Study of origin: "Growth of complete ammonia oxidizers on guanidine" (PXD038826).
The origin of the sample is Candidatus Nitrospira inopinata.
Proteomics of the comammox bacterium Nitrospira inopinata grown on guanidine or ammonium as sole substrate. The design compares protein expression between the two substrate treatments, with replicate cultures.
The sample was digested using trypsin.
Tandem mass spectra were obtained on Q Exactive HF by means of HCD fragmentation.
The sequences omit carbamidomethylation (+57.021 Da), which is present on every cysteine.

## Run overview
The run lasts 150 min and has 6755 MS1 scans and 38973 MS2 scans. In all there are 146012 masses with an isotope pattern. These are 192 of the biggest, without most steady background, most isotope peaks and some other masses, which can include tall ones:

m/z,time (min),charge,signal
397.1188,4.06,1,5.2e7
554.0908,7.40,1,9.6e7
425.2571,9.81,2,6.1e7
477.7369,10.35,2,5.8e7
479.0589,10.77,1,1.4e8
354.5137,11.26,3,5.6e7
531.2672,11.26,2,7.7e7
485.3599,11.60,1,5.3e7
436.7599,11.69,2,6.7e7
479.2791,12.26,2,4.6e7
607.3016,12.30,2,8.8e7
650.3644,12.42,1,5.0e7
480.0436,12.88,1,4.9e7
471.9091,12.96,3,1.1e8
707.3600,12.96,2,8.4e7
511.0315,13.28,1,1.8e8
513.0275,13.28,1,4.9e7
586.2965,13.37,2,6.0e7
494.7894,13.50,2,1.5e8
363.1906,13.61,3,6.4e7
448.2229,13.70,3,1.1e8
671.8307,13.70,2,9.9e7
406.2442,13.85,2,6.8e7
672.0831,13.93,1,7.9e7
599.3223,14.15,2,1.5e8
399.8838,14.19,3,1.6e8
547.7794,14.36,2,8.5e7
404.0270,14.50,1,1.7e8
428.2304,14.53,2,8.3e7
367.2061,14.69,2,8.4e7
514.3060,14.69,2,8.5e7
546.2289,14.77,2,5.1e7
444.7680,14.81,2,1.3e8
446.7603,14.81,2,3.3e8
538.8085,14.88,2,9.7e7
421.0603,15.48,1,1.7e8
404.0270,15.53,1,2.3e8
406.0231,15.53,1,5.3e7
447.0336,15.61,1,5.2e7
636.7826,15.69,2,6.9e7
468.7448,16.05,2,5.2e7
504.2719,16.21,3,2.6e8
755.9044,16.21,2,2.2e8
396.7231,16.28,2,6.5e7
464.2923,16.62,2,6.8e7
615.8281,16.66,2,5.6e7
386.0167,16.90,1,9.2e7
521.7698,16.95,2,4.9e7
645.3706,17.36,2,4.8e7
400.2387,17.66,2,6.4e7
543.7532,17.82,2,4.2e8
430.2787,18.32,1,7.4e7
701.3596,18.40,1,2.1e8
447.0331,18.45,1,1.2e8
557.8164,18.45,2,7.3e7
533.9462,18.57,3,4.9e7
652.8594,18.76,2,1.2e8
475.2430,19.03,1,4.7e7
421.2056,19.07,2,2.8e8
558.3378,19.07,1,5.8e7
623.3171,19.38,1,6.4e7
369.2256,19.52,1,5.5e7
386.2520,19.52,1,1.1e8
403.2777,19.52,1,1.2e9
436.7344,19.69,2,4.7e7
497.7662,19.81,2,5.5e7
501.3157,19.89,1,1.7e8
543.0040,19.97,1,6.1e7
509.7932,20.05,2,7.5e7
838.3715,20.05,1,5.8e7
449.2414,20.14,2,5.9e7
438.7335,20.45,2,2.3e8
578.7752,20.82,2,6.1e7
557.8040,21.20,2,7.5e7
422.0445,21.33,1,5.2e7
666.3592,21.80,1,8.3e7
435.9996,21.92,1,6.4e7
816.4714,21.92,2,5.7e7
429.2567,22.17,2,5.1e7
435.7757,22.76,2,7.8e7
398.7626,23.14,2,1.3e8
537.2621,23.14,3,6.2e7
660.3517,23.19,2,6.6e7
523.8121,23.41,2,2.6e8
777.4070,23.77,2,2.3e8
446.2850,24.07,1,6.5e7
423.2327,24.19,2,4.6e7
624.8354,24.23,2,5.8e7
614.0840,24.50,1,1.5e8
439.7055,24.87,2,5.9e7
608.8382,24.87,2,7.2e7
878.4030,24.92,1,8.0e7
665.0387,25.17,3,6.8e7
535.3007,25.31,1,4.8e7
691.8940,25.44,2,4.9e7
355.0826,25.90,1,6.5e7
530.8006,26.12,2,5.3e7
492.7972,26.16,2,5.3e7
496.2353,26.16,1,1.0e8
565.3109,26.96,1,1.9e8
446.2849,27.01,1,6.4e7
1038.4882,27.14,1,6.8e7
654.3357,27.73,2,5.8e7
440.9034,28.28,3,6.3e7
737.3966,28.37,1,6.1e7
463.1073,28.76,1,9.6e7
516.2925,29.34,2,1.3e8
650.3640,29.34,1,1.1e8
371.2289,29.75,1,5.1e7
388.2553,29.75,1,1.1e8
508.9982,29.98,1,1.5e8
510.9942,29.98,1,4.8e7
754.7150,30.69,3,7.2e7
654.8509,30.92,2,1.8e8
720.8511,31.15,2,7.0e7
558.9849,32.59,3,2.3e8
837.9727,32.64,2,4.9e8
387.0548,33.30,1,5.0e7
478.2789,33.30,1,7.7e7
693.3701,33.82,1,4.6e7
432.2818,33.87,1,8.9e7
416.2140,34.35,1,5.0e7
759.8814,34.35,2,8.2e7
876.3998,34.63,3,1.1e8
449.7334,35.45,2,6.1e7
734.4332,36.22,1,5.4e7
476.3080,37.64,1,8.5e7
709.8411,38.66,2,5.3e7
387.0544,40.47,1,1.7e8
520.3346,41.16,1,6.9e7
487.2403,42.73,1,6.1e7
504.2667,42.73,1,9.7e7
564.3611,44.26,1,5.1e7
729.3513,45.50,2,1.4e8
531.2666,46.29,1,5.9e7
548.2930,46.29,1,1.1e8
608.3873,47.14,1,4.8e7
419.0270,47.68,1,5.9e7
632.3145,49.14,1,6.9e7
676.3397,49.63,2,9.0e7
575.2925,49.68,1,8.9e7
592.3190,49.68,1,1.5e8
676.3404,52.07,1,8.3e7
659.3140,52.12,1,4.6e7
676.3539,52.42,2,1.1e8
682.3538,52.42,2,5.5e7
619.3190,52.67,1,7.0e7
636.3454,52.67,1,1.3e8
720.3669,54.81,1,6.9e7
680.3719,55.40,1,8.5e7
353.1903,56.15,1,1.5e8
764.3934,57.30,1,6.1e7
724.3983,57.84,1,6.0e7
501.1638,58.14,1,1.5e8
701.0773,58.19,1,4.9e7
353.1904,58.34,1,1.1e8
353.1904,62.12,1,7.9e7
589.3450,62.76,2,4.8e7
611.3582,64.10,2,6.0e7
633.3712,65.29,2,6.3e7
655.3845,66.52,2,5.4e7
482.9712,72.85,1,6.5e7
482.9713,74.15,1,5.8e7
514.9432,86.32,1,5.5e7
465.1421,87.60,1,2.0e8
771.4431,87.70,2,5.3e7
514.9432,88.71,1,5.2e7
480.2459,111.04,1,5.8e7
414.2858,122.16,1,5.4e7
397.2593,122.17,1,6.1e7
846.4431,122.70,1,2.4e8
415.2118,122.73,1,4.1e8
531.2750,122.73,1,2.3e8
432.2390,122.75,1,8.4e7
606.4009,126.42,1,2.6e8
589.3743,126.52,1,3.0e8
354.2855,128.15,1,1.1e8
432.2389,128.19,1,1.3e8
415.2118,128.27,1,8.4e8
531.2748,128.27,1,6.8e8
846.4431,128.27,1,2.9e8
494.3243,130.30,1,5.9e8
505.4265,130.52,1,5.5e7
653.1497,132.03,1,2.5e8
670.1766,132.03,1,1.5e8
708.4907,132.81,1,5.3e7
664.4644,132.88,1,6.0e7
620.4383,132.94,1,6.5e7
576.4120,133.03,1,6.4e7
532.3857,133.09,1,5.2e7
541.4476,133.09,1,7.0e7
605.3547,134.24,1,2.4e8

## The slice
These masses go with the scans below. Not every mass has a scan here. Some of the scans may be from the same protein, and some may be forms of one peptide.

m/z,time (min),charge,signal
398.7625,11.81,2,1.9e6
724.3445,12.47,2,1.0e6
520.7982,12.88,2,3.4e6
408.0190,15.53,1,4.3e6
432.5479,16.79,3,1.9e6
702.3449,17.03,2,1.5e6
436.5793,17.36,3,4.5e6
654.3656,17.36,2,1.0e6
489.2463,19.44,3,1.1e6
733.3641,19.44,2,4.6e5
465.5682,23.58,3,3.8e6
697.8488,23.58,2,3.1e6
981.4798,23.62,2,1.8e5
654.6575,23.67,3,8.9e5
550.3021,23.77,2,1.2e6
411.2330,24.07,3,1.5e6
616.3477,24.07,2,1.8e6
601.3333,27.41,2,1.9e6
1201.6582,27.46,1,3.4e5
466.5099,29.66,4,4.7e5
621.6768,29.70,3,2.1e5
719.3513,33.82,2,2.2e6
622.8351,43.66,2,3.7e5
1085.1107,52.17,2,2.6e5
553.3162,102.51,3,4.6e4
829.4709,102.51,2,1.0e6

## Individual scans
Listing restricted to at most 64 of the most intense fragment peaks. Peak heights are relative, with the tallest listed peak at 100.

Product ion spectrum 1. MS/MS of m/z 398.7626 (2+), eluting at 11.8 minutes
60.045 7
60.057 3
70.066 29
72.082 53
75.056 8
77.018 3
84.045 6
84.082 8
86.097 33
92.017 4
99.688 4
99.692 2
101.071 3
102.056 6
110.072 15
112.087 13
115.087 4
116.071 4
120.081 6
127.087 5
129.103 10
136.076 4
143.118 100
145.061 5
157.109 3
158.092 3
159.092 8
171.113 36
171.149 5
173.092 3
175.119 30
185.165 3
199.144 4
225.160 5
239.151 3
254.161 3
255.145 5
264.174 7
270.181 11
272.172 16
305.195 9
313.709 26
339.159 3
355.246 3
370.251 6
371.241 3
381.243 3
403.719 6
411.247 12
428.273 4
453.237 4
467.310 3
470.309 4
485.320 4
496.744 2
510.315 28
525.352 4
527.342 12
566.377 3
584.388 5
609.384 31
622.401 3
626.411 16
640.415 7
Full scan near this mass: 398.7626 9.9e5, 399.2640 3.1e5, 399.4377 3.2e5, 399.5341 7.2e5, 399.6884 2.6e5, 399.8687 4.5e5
Marked peaks:
175.119 → y1
272.172 → y2
428.273 → y3
527.342 → y4
264.174 → y4^2
626.411 → y5
313.709 → y5^2
370.251 → y6^2
171.113 → b2
270.181 → b3
525.352 → b5
622.401 → b6
157.109 → y1-18
158.092 → y1-17
254.161 → y2-18
255.145 → y2-17
411.247 → y3-17
510.315 → y4-17
609.384 → y5-17
305.195 → y5-17^2
143.118 → a2
171.149 → internal VV-28
199.144 → internal VV
355.246 → internal VVR
70.066 → imm P
72.082 → imm V
86.097 → imm L/I
112.087 → imm R-17
Candidates: {"GIVVRPR": "secure"}

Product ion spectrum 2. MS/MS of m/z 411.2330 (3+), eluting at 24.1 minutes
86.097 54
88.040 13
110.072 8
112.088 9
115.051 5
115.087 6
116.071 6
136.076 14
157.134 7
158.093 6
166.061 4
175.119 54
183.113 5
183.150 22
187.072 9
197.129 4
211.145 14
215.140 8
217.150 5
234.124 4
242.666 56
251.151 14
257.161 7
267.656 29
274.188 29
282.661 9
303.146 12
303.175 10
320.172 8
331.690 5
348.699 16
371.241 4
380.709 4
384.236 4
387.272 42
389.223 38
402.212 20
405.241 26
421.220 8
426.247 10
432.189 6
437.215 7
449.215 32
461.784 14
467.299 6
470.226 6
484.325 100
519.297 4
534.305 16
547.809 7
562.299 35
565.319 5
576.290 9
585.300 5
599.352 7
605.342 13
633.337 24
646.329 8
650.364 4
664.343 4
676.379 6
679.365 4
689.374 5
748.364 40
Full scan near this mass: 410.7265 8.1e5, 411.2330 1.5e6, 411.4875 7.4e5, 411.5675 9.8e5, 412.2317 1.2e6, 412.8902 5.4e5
Marked peaks:
175.119 → y1
274.188 → y2
387.272 → y3
484.325 → y4
242.666 → y4^2
599.352 → y5
320.172 → b2
449.215 → b3
562.299 → b4
633.337 → b5
748.364 → b6
158.093 → y1-17
257.161 → y2-17
467.299 → y4-17
303.146 → b2-17
432.189 → b3-17
421.220 → a3
534.305 → a4
605.342 → a5
183.150 → internal PL-28
187.072 → internal AD
211.145 → internal PL
86.097 → imm L/I
88.040 → imm D
112.088 → imm R-17
136.076 → imm Y
Candidates: {"YREIADPLVR": "secure"}

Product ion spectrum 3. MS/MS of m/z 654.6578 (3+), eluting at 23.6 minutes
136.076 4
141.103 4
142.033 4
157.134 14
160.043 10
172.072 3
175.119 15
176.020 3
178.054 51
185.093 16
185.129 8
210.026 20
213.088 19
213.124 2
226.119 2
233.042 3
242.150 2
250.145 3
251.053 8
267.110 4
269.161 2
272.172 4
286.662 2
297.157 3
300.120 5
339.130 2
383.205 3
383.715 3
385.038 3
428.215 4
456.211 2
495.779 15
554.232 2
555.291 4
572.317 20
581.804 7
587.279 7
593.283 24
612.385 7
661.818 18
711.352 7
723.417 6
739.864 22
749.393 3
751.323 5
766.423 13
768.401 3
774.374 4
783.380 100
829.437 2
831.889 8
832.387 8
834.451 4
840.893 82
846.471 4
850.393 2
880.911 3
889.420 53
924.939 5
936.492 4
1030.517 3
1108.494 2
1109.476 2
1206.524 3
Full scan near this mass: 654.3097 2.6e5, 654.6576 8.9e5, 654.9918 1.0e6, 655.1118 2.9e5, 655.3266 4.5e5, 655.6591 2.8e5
Marked peaks:
175.119 → y1
572.317 → y5
286.662 → y5^2
834.451 → y7
495.779 → y8^2
581.804 → y10^2
661.818 → y11^2
711.352 → y12^2
739.864 → y13^2
783.380 → y14^2
840.893 → y15^2
889.420 → y16^2
593.283 → y16^3
924.939 → y17^2
185.129 → b2
555.291 → y5-17
774.374 → y14-18^2
831.889 → y15-18^2
832.387 → y15-17^2
880.911 → y16-17^2
850.393 → b16-17^2
157.134 → a2
185.093 → internal PD-28
213.088 → internal PD
226.119 → internal PQ
300.120 → internal PDS
456.211 → internal PDSGV
136.076 → imm Y
Candidates: {"LAPDSGVCGDRYVPQTAR": "secure"}

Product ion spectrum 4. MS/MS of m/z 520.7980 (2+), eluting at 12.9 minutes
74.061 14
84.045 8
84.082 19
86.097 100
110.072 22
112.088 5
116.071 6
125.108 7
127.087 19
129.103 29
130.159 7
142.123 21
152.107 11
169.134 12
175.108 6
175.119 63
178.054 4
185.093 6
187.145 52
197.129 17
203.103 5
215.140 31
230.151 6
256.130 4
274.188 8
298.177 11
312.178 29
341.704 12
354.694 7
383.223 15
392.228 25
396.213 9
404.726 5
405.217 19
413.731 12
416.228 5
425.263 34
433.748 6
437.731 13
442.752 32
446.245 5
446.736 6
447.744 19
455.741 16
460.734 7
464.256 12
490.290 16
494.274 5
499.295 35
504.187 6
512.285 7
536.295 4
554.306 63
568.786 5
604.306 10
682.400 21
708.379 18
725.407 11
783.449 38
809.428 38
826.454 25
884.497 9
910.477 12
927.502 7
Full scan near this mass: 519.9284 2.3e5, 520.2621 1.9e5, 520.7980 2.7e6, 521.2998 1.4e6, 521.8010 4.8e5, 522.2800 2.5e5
Marked peaks:
175.119 → y1
312.178 → y2
425.263 → y3
554.306 → y4
725.407 → y5
826.454 → y6
413.731 → y6^2
927.502 → y7
464.256 → y7^2
215.140 → b2
536.295 → y4-18
708.379 → y5-17
354.694 → y5-17^2
809.428 → y6-17
404.726 → y6-18^2
405.217 → y6-17^2
910.477 → y7-17
455.741 → y7-17^2
197.129 → b2-18
298.177 → b3-18
187.145 → a2
512.285 → precursor-17^2
175.108 → internal TT-28
185.093 → internal TT-18
203.103 → internal TT
74.061 → imm T
84.045 → imm E-18
86.097 → imm L/I
110.072 → imm H
112.088 → imm R-17
Candidates: {"LTTK(+43.01)ELHR": "probable"}

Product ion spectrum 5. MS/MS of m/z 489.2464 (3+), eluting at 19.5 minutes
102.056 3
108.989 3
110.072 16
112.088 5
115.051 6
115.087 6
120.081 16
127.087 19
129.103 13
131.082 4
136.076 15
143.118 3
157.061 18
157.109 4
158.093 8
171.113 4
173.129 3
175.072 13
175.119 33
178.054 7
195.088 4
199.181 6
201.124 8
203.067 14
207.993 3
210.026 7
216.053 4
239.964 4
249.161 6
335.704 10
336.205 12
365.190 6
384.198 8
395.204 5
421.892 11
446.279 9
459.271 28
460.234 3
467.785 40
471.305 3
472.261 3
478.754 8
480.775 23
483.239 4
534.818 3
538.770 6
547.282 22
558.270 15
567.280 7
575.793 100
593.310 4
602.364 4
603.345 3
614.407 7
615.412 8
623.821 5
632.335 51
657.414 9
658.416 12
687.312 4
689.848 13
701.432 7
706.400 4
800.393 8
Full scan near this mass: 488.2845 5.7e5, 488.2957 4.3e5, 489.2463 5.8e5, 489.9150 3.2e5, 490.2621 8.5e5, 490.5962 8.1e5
Marked peaks:
175.119 → y1
395.204 → y3
558.270 → y4
687.312 → y5
800.393 → y6
478.754 → y7^2
547.282 → y8^2
575.793 → y9^2
384.198 → y9^3
632.335 → y10^2
421.892 → y10^3
689.848 → y11^2
460.234 → y11^3
203.067 → b2
157.109 → y1-18
158.093 → y1-17
538.770 → y8-17^2
567.280 → y9-17^2
623.821 → y10-17^2
175.072 → a2
483.239 → precursor-18^3
143.118 → internal LG-28
171.113 → internal LG
195.088 → internal GH
102.056 → imm E
110.072 → imm H
112.088 → imm R-17
136.076 → imm Y
Candidates: {"SDLGHRLEYGYR": "secure"}

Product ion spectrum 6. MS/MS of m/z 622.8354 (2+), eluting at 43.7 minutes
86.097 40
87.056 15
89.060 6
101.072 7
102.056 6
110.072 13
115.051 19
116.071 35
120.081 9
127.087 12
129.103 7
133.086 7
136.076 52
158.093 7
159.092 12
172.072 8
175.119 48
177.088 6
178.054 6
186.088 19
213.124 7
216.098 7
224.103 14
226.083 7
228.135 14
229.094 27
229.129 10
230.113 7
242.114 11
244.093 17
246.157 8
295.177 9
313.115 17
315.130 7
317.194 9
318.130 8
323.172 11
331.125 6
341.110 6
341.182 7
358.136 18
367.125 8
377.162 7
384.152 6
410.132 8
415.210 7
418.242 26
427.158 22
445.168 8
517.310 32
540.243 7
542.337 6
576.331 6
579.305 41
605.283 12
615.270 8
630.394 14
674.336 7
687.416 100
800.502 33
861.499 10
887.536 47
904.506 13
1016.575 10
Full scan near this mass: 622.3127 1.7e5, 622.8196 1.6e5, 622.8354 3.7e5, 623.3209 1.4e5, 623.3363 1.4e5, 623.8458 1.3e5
Marked peaks:
175.119 → y1
246.157 → y2
317.194 → y3
418.242 → y4
517.310 → y5
630.394 → y6
687.416 → y7
800.502 → y8
887.536 → y9
1016.575 → y10
115.051 → b1
229.094 → b2
358.136 → b3
445.168 → b4
615.270 → b6
158.093 → y1-17
229.129 → y2-17
341.110 → b3-17
427.158 → b4-18
540.243 → b5-18
87.056 → a1
216.098 → internal NE-28
226.083 → internal NE-18
244.093 → internal NE
313.115 → internal NES-18
331.125 → internal NES
86.097 → imm L/I
102.056 → imm E
Candidates: {"(+43.01)-ANESLGLVTAAR": "probable"}

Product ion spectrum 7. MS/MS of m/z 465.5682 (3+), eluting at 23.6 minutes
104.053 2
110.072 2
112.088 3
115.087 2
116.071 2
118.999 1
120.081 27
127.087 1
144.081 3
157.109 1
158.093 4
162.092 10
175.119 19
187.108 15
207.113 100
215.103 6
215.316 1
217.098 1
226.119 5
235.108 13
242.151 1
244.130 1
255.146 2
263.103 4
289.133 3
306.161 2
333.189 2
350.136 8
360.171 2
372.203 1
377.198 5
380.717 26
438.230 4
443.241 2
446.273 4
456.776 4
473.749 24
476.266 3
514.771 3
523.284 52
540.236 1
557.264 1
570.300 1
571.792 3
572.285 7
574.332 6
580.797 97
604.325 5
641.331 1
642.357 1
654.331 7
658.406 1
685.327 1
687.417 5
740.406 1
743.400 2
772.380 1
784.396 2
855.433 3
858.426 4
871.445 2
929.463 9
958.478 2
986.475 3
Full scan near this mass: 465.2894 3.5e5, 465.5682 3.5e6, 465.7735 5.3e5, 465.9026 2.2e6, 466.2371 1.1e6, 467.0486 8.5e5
Marked peaks:
175.119 → y1
306.161 → y2
377.198 → y3
476.266 → y4
604.325 → y5
380.717 → y6^2
438.230 → y7^2
473.749 → y8^2
523.284 → y9^2
580.797 → y10^2
654.331 → y11^2
235.108 → b2
350.136 → b3
157.109 → y1-18
158.093 → y1-17
289.133 → y2-17
360.171 → y3-17
743.400 → y6-17
372.203 → y6-17^2
858.426 → y7-17
929.463 → y8-17
514.771 → y9-17^2
571.792 → y10-18^2
572.285 → y10-17^2
217.098 → b2-18
207.113 → a2
187.108 → internal DV-28
215.103 → internal DV
263.103 → internal FD
104.053 → imm M
112.088 → imm R-17
120.081 → imm F
Candidates: {"SFDVADRQVAMR": "secure"}

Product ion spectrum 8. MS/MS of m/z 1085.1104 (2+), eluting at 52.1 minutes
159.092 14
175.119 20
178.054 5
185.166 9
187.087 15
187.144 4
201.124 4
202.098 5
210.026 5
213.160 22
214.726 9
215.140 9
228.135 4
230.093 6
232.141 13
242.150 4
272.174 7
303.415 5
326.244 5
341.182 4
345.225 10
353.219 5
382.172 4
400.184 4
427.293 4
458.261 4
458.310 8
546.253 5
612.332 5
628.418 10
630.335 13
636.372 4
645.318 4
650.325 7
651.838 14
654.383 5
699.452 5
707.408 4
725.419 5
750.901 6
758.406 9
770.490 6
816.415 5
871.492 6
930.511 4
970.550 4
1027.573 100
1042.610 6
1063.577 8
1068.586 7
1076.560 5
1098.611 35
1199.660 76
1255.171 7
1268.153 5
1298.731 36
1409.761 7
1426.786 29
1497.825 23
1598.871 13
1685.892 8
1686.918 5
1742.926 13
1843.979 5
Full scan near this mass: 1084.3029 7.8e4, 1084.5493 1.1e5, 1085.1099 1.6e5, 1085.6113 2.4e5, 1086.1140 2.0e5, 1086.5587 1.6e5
Marked peaks:
175.119 → y1
232.141 → y2
345.225 → y3
458.310 → y4
628.418 → y6
699.452 → y7
770.490 → y8
1027.573 → y10
1098.611 → y11
1199.660 → y12
1298.731 → y13
1426.786 → y14
1497.825 → y15
1598.871 → y16
1685.892 → y17
1742.926 → y18
1843.979 → y19
213.160 → b2
326.244 → b3
427.293 → b4
871.492 → b9
1409.761 → y14-17
654.383 → b7-18
725.419 → b8-18
185.166 → a2
187.144 → internal IT-28
201.124 → internal VT
215.140 → internal IT
228.135 → internal QV
242.150 → internal AGL
Candidates: {"LVITGSTAQVTAPCAAGLIIGR": "secure"}

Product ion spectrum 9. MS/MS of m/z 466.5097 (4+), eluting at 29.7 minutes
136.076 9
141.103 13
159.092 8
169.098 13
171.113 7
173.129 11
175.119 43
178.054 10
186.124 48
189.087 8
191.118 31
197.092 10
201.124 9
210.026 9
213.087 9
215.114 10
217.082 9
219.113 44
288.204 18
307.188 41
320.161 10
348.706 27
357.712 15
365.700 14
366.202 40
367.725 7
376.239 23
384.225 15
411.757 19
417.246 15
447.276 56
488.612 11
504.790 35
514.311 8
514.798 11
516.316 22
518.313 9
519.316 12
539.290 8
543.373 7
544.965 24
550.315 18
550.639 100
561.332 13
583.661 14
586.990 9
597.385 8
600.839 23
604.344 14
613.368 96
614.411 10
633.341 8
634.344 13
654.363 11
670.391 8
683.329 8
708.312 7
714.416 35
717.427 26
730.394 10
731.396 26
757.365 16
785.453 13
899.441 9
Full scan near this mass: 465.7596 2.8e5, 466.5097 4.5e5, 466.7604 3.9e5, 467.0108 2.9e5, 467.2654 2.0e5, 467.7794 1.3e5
Marked peaks:
175.119 → y1
543.373 → y4
614.411 → y5
376.239 → y6^2
411.757 → y7^2
447.276 → y8^2
504.790 → y9^2
561.332 → y10^2
654.363 → y12^2
488.612 → y13^3
550.639 → y14^3
583.661 → y15^3
597.385 → y5-17
367.725 → y6-17^2
197.092 → b2-17
186.124 → a2
159.092 → imm W
Candidates: {"NVWRADLDAAHAIVRR": "secure"}

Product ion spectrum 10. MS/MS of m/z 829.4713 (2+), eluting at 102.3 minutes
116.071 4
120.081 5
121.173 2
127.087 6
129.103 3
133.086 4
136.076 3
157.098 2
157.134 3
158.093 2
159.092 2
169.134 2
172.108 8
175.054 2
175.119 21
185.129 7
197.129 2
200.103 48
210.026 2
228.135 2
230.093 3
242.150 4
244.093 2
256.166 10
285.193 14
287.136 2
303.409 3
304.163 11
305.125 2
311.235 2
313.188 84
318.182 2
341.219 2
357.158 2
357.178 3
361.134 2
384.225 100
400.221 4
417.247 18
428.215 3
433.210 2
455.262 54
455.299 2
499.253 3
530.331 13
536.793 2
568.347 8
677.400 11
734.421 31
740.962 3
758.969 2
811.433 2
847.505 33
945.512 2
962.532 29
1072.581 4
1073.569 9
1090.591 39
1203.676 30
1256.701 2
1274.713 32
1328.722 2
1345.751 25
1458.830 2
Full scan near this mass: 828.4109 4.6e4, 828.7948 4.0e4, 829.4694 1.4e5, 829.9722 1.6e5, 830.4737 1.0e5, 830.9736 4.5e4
Marked peaks:
175.119 → y1
304.163 → y2
417.247 → y3
530.331 → y4
677.400 → y5
734.421 → y6
847.505 → y7
962.532 → y8
1090.591 → y9
1203.676 → y10
1274.713 → y11
1345.751 → y12
1458.830 → y13
200.103 → b2
313.188 → b3
384.225 → b4
455.262 → b5
568.347 → b6
811.433 → b8
158.093 → y1-17
287.136 → y2-17
400.221 → y3-17
945.512 → y8-17
1072.581 → y9-18
1073.569 → y9-17
536.793 → y9-18^2
1256.701 → y11-18
1328.722 → y12-17
172.108 → a2
285.193 → a3
157.134 → internal IA-28
185.129 → internal IA
242.150 → internal LQ
244.093 → internal QD
256.166 → internal IAA
318.182 → internal LGF
357.178 → internal LQD
428.215 → internal ALQD
433.210 → internal DLGF
120.081 → imm F
Candidates: {"(+43.01)-GVIAALQDLGFIIER": "probable"}

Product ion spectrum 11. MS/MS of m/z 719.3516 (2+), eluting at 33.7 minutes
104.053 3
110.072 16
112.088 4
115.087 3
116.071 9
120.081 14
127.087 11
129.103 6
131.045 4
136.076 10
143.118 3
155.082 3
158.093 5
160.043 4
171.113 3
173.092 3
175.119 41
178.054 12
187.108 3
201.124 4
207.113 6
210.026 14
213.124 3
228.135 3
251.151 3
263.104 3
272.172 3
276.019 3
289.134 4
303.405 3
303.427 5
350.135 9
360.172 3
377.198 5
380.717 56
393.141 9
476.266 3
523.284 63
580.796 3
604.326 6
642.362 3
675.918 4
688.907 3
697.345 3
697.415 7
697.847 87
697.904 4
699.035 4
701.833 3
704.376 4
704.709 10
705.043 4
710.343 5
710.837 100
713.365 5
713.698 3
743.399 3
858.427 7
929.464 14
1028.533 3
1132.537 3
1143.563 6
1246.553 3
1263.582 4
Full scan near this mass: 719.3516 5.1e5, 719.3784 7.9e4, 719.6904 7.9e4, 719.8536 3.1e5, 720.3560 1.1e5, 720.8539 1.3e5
Against scan 7, the neutral mass is about 43.01 Da heavier. Recurring here: scan 7's y1, y3, y4, y5, y6^2, y9^2 and y10^2. Shifted by that mass: scan 7's b3 to 393.141.
Marked peaks:
175.119 → y1
377.198 → y3
476.266 → y4
604.326 → y5
380.717 → y6^2
523.284 → y9^2
580.796 → y10^2
131.045 → b1
393.141 → b3
1132.537 → b10
1263.582 → b11
158.093 → y1-17
289.134 → y2-17
360.172 → y3-17
743.399 → y6-17
858.427 → y7-17
929.464 → y8-17
1028.533 → y9-17
1143.563 → y10-17
1246.553 → b11-17
710.343 → precursor-18^2
710.837 → precursor-17^2
143.118 → internal VA-28
171.113 → internal VA
228.135 → internal QV
263.104 → internal FD
104.053 → imm M
112.088 → imm R-17
120.081 → imm F
Candidates: {"(+43.01)-SFDVADRQVAMR": "probable"}

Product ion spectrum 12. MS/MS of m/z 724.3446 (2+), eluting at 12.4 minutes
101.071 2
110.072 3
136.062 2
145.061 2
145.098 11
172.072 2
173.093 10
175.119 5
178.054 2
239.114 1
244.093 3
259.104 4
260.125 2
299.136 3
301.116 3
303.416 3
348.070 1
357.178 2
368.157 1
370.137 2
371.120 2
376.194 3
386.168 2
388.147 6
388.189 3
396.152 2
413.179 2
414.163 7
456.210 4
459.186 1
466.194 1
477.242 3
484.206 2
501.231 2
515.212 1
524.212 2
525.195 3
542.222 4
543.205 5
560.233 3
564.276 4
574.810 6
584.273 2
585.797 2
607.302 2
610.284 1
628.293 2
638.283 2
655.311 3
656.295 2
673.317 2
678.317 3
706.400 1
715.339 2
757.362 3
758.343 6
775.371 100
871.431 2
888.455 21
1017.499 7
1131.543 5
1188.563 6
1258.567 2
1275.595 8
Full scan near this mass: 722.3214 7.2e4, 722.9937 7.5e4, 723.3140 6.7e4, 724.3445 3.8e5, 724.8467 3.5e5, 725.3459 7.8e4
Marked peaks:
175.119 → y1
376.194 → y3
477.242 → y4
564.276 → y5
678.317 → y6
775.371 → y7
388.189 → y7^2
888.455 → y8
1017.499 → y9
1131.543 → y10
1188.563 → y11
1275.595 → y12
173.093 → b2
260.125 → b3
560.233 → b6
673.317 → b7
757.362 → y7-18
758.343 → y7-17
871.431 → y8-17
1258.567 → y12-17
299.136 → b4-18
413.179 → b5-18
414.163 → b5-17
542.222 → b6-18
543.205 → b6-17
655.311 → b7-18
656.295 → b7-17
145.098 → a2
715.339 → precursor-18^2
145.061 → internal SG
172.072 → internal GN
244.093 → internal NE
259.104 → internal SGN
301.116 → internal GNE
357.178 → internal NEL
388.147 → internal SGNE
Candidates: {"TASGNELPNSTSNR": "secure"}

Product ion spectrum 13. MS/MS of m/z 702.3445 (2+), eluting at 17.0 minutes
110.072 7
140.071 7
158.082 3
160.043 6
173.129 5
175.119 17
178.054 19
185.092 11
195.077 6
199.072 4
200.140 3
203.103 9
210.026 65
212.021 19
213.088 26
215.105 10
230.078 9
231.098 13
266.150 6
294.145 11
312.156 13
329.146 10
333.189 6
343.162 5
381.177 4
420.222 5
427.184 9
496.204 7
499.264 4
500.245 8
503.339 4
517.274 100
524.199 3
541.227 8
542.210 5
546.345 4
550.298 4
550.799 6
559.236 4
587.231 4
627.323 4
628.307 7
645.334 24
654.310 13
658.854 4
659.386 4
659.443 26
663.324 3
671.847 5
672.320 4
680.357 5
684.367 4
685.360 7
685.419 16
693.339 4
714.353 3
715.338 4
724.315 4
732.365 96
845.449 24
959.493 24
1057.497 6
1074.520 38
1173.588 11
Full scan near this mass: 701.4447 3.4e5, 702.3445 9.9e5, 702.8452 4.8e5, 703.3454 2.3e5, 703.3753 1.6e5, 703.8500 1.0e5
Marked peaks:
175.119 → y1
333.189 → y3
420.222 → y4
517.274 → y5
645.334 → y6
732.365 → y7
845.449 → y8
959.493 → y9
1074.520 → y10
1173.588 → y11
231.098 → b2
559.236 → b5
672.320 → b6
499.264 → y5-18
500.245 → y5-17
627.323 → y6-18
628.307 → y6-17
714.353 → y7-18
715.338 → y7-17
1057.497 → y10-17
213.088 → b2-18
312.156 → b3-18
427.184 → b4-18
541.227 → b5-18
542.210 → b5-17
654.310 → b6-18
203.103 → a2
693.339 → precursor-18^2
185.092 → internal PS
215.105 → internal VD
230.078 → internal DN
329.146 → internal VDN
343.162 → internal DNL
Candidates: {"ETVDNLSQPSGTR": "secure"}

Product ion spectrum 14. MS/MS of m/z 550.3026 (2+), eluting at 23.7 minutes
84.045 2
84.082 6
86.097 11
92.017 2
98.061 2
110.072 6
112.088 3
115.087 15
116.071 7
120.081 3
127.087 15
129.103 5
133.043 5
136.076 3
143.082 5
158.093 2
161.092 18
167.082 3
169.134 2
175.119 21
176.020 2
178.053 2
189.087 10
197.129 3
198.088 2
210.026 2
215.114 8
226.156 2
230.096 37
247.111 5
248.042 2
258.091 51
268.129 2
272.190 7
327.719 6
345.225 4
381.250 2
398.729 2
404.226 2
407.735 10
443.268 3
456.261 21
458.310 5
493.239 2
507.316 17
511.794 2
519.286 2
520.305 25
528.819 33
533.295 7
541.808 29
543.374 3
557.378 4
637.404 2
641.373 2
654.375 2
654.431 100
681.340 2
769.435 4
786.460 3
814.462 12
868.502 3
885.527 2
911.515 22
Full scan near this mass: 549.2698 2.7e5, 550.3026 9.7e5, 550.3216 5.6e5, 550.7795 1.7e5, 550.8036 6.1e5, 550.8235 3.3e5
Marked peaks:
175.119 → y1
345.225 → y3
458.310 → y4
557.378 → y5
654.431 → y6
327.719 → y6^2
814.462 → y7
407.735 → y7^2
911.515 → y8
456.261 → y8^2
189.087 → b2
158.093 → y1-17
637.404 → y6-17
268.129 → b3-18
161.092 → a2
169.134 → internal PV-28
197.129 → internal PV
230.096 → internal PC-28
258.091 → internal PC
381.250 → internal PVLA
86.097 → imm L/I
112.088 → imm R-17
133.043 → imm C(cam)
Candidates: {"TSPCPVLAVR": "secure"}

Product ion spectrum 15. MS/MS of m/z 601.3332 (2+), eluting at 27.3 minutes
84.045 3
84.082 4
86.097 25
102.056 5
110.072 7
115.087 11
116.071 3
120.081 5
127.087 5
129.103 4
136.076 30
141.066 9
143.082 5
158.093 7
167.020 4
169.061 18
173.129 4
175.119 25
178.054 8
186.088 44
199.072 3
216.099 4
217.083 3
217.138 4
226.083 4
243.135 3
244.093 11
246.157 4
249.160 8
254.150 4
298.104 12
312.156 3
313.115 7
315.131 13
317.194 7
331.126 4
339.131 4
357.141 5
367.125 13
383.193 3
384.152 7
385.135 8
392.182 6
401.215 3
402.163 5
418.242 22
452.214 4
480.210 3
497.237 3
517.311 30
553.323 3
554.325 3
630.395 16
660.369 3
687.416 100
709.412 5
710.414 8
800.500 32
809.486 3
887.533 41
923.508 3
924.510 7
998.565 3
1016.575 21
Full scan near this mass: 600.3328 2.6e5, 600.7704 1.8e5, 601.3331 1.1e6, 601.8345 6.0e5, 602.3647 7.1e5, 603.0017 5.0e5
Against scan 6, the neutral mass is about 43.00 Da lighter. Recurring here: that scan's y3, y4, y5, y6, y7, y8, y9 and y10. Shifted by that mass: that scan's b2 to 186.088, b3 to 315.131, b4 to 402.163.
Marked peaks:
175.119 → y1
246.157 → y2
317.194 → y3
418.242 → y4
517.311 → y5
630.395 → y6
687.416 → y7
800.500 → y8
887.533 → y9
1016.575 → y10
186.088 → b2
315.131 → b3
402.163 → b4
401.215 → y4-17
998.565 → y10-18
169.061 → b2-17
298.104 → b3-17
384.152 → b4-18
385.135 → b4-17
497.237 → b5-18
158.093 → a2
115.087 → internal AA-28
143.082 → internal AA
199.072 → internal ES-18
216.099 → internal NE-28
217.083 → internal ES
226.083 → internal NE-18
244.093 → internal NE
313.115 → internal NES-18
331.126 → internal NES
84.045 → imm E-18
86.097 → imm L/I
102.056 → imm E
Candidates: {"ANESLGLVTAAR": "secure"}

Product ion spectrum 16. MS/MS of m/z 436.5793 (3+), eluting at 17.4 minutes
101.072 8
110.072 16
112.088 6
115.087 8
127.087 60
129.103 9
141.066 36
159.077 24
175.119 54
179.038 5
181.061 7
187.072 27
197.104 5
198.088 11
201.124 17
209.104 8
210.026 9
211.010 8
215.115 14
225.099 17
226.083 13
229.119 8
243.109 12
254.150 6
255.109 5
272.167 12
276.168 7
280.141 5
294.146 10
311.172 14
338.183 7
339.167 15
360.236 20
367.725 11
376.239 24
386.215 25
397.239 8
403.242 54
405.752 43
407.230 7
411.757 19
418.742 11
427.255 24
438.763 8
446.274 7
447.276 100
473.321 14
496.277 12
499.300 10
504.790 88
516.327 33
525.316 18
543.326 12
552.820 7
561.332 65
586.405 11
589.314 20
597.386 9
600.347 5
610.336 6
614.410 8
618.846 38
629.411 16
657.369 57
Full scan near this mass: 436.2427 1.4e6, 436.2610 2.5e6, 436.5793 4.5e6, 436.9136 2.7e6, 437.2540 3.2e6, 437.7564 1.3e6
Relative to scan 9, this peptide measures about 555.29 Da lighter. Shared peaks include that scan's y1, y5, y6^2, y7^2, y8^2, y9^2 and y10^2.
Marked peaks:
175.119 → y1
614.410 → y5
376.239 → y6^2
411.757 → y7^2
447.276 → y8^2
504.790 → y9^2
561.332 → y10^2
618.846 → y11^2
187.072 → b2
597.386 → y5-17
367.725 → y6-17^2
403.242 → y7-17^2
438.763 → y8-17^2
496.277 → y9-17^2
552.820 → y10-17^2
610.336 → y11-17^2
159.077 → a2
201.124 → internal DL-28
209.104 → internal AH
229.119 → internal DL
280.141 → internal AAH
110.072 → imm H
112.088 → imm R-17
Candidates: {"ADLDAAHAIVRR": "secure"}

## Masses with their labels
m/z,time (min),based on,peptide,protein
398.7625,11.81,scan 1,GIVVRPR,Putative Universal stress protein (A0A0S4KQ85)
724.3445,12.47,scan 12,TASGNELPNSTSNR,Putative TonB-dependent receptor plug (A0A0S4KUI0)
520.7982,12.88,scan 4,LTTK(+43.01)ELHR,metE
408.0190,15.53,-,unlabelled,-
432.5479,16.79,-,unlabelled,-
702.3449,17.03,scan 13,ETVDNLSQPSGTR,Putative TonB-dependent receptor plug (A0A0S4KUI0)
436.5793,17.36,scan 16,ADLDAAHAIVRR,metE
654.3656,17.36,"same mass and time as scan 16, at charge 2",ADLDAAHAIVRR,metE
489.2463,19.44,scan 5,SDLGHRLEYGYR,Putative TonB-dependent receptor plug (A0A0S4KUI0)
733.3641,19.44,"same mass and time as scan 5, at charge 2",SDLGHRLEYGYR,Putative TonB-dependent receptor plug (A0A0S4KUI0)
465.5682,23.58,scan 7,SFDVADRQVAMR,Lipoprotein (A0A0S4KV72)
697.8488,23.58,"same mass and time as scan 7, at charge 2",SFDVADRQVAMR,Lipoprotein (A0A0S4KV72)
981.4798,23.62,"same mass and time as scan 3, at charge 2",LAPDSGVCGDRYVPQTAR,Putative TonB-dependent receptor plug (A0A0S4KUI0)
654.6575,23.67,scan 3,LAPDSGVCGDRYVPQTAR,Putative TonB-dependent receptor plug (A0A0S4KUI0)
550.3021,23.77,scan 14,TSPCPVLAVR,Putative Universal stress protein (A0A0S4KQ85)
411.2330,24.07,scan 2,YREIADPLVR,metE
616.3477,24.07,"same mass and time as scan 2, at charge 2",YREIADPLVR,metE
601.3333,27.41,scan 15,ANESLGLVTAAR,Lipoprotein (A0A0S4KV72)
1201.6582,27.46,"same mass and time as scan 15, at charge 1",ANESLGLVTAAR,Lipoprotein (A0A0S4KV72)
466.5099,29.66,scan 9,NVWRADLDAAHAIVRR,metE
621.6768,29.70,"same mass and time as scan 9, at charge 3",NVWRADLDAAHAIVRR,metE
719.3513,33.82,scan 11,(+43.01)-SFDVADRQVAMR,Lipoprotein (A0A0S4KV72)
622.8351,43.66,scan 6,(+43.01)-ANESLGLVTAAR,Lipoprotein (A0A0S4KV72)
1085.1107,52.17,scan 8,LVITGSTAQVTAPCAAGLIIGR,Putative TonB-dependent receptor plug (A0A0S4KUI0)
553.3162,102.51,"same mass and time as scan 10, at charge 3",(+43.01)-GVIAALQDLGFIIER,Lipoprotein (A0A0S4KV72)
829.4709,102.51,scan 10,(+43.01)-GVIAALQDLGFIIER,Lipoprotein (A0A0S4KV72)

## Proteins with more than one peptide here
- Scans 1 and 14: 2 peptides of Putative Universal stress protein (NITINOP_0541, A0A0S4KQ85, Candidatus Nitrospira). These scans cover residues 79-85 and 132-141 of its 315 residues.
- Scans 2, 4, 9 and 16: 4 peptides of 5-methyltetrahydropteroyltriglutamate--homocysteine methyltransferase (metE, A0A0S4KPR4, Candidatus Nitrospira). These scans cover residues 31-38, 84-93 and 300-315 of its 769 residues.
- Scans 3, 5, 8, 12 and 13: 5 peptides of Putative TonB-dependent receptor plug (NITINOP_1868, A0A0S4KUI0, Candidatus Nitrospira). These scans cover residues 240-253, 408-420, 524-541, 662-673 and 681-702 of its 762 residues.
- Scans 6, 7, 10, 11 and 15: 3 peptides of Lipoprotein (NITINOP_3323, A0A0S4KV72, Candidatus Nitrospira). These scans cover residues 51-89 of its 148 residues.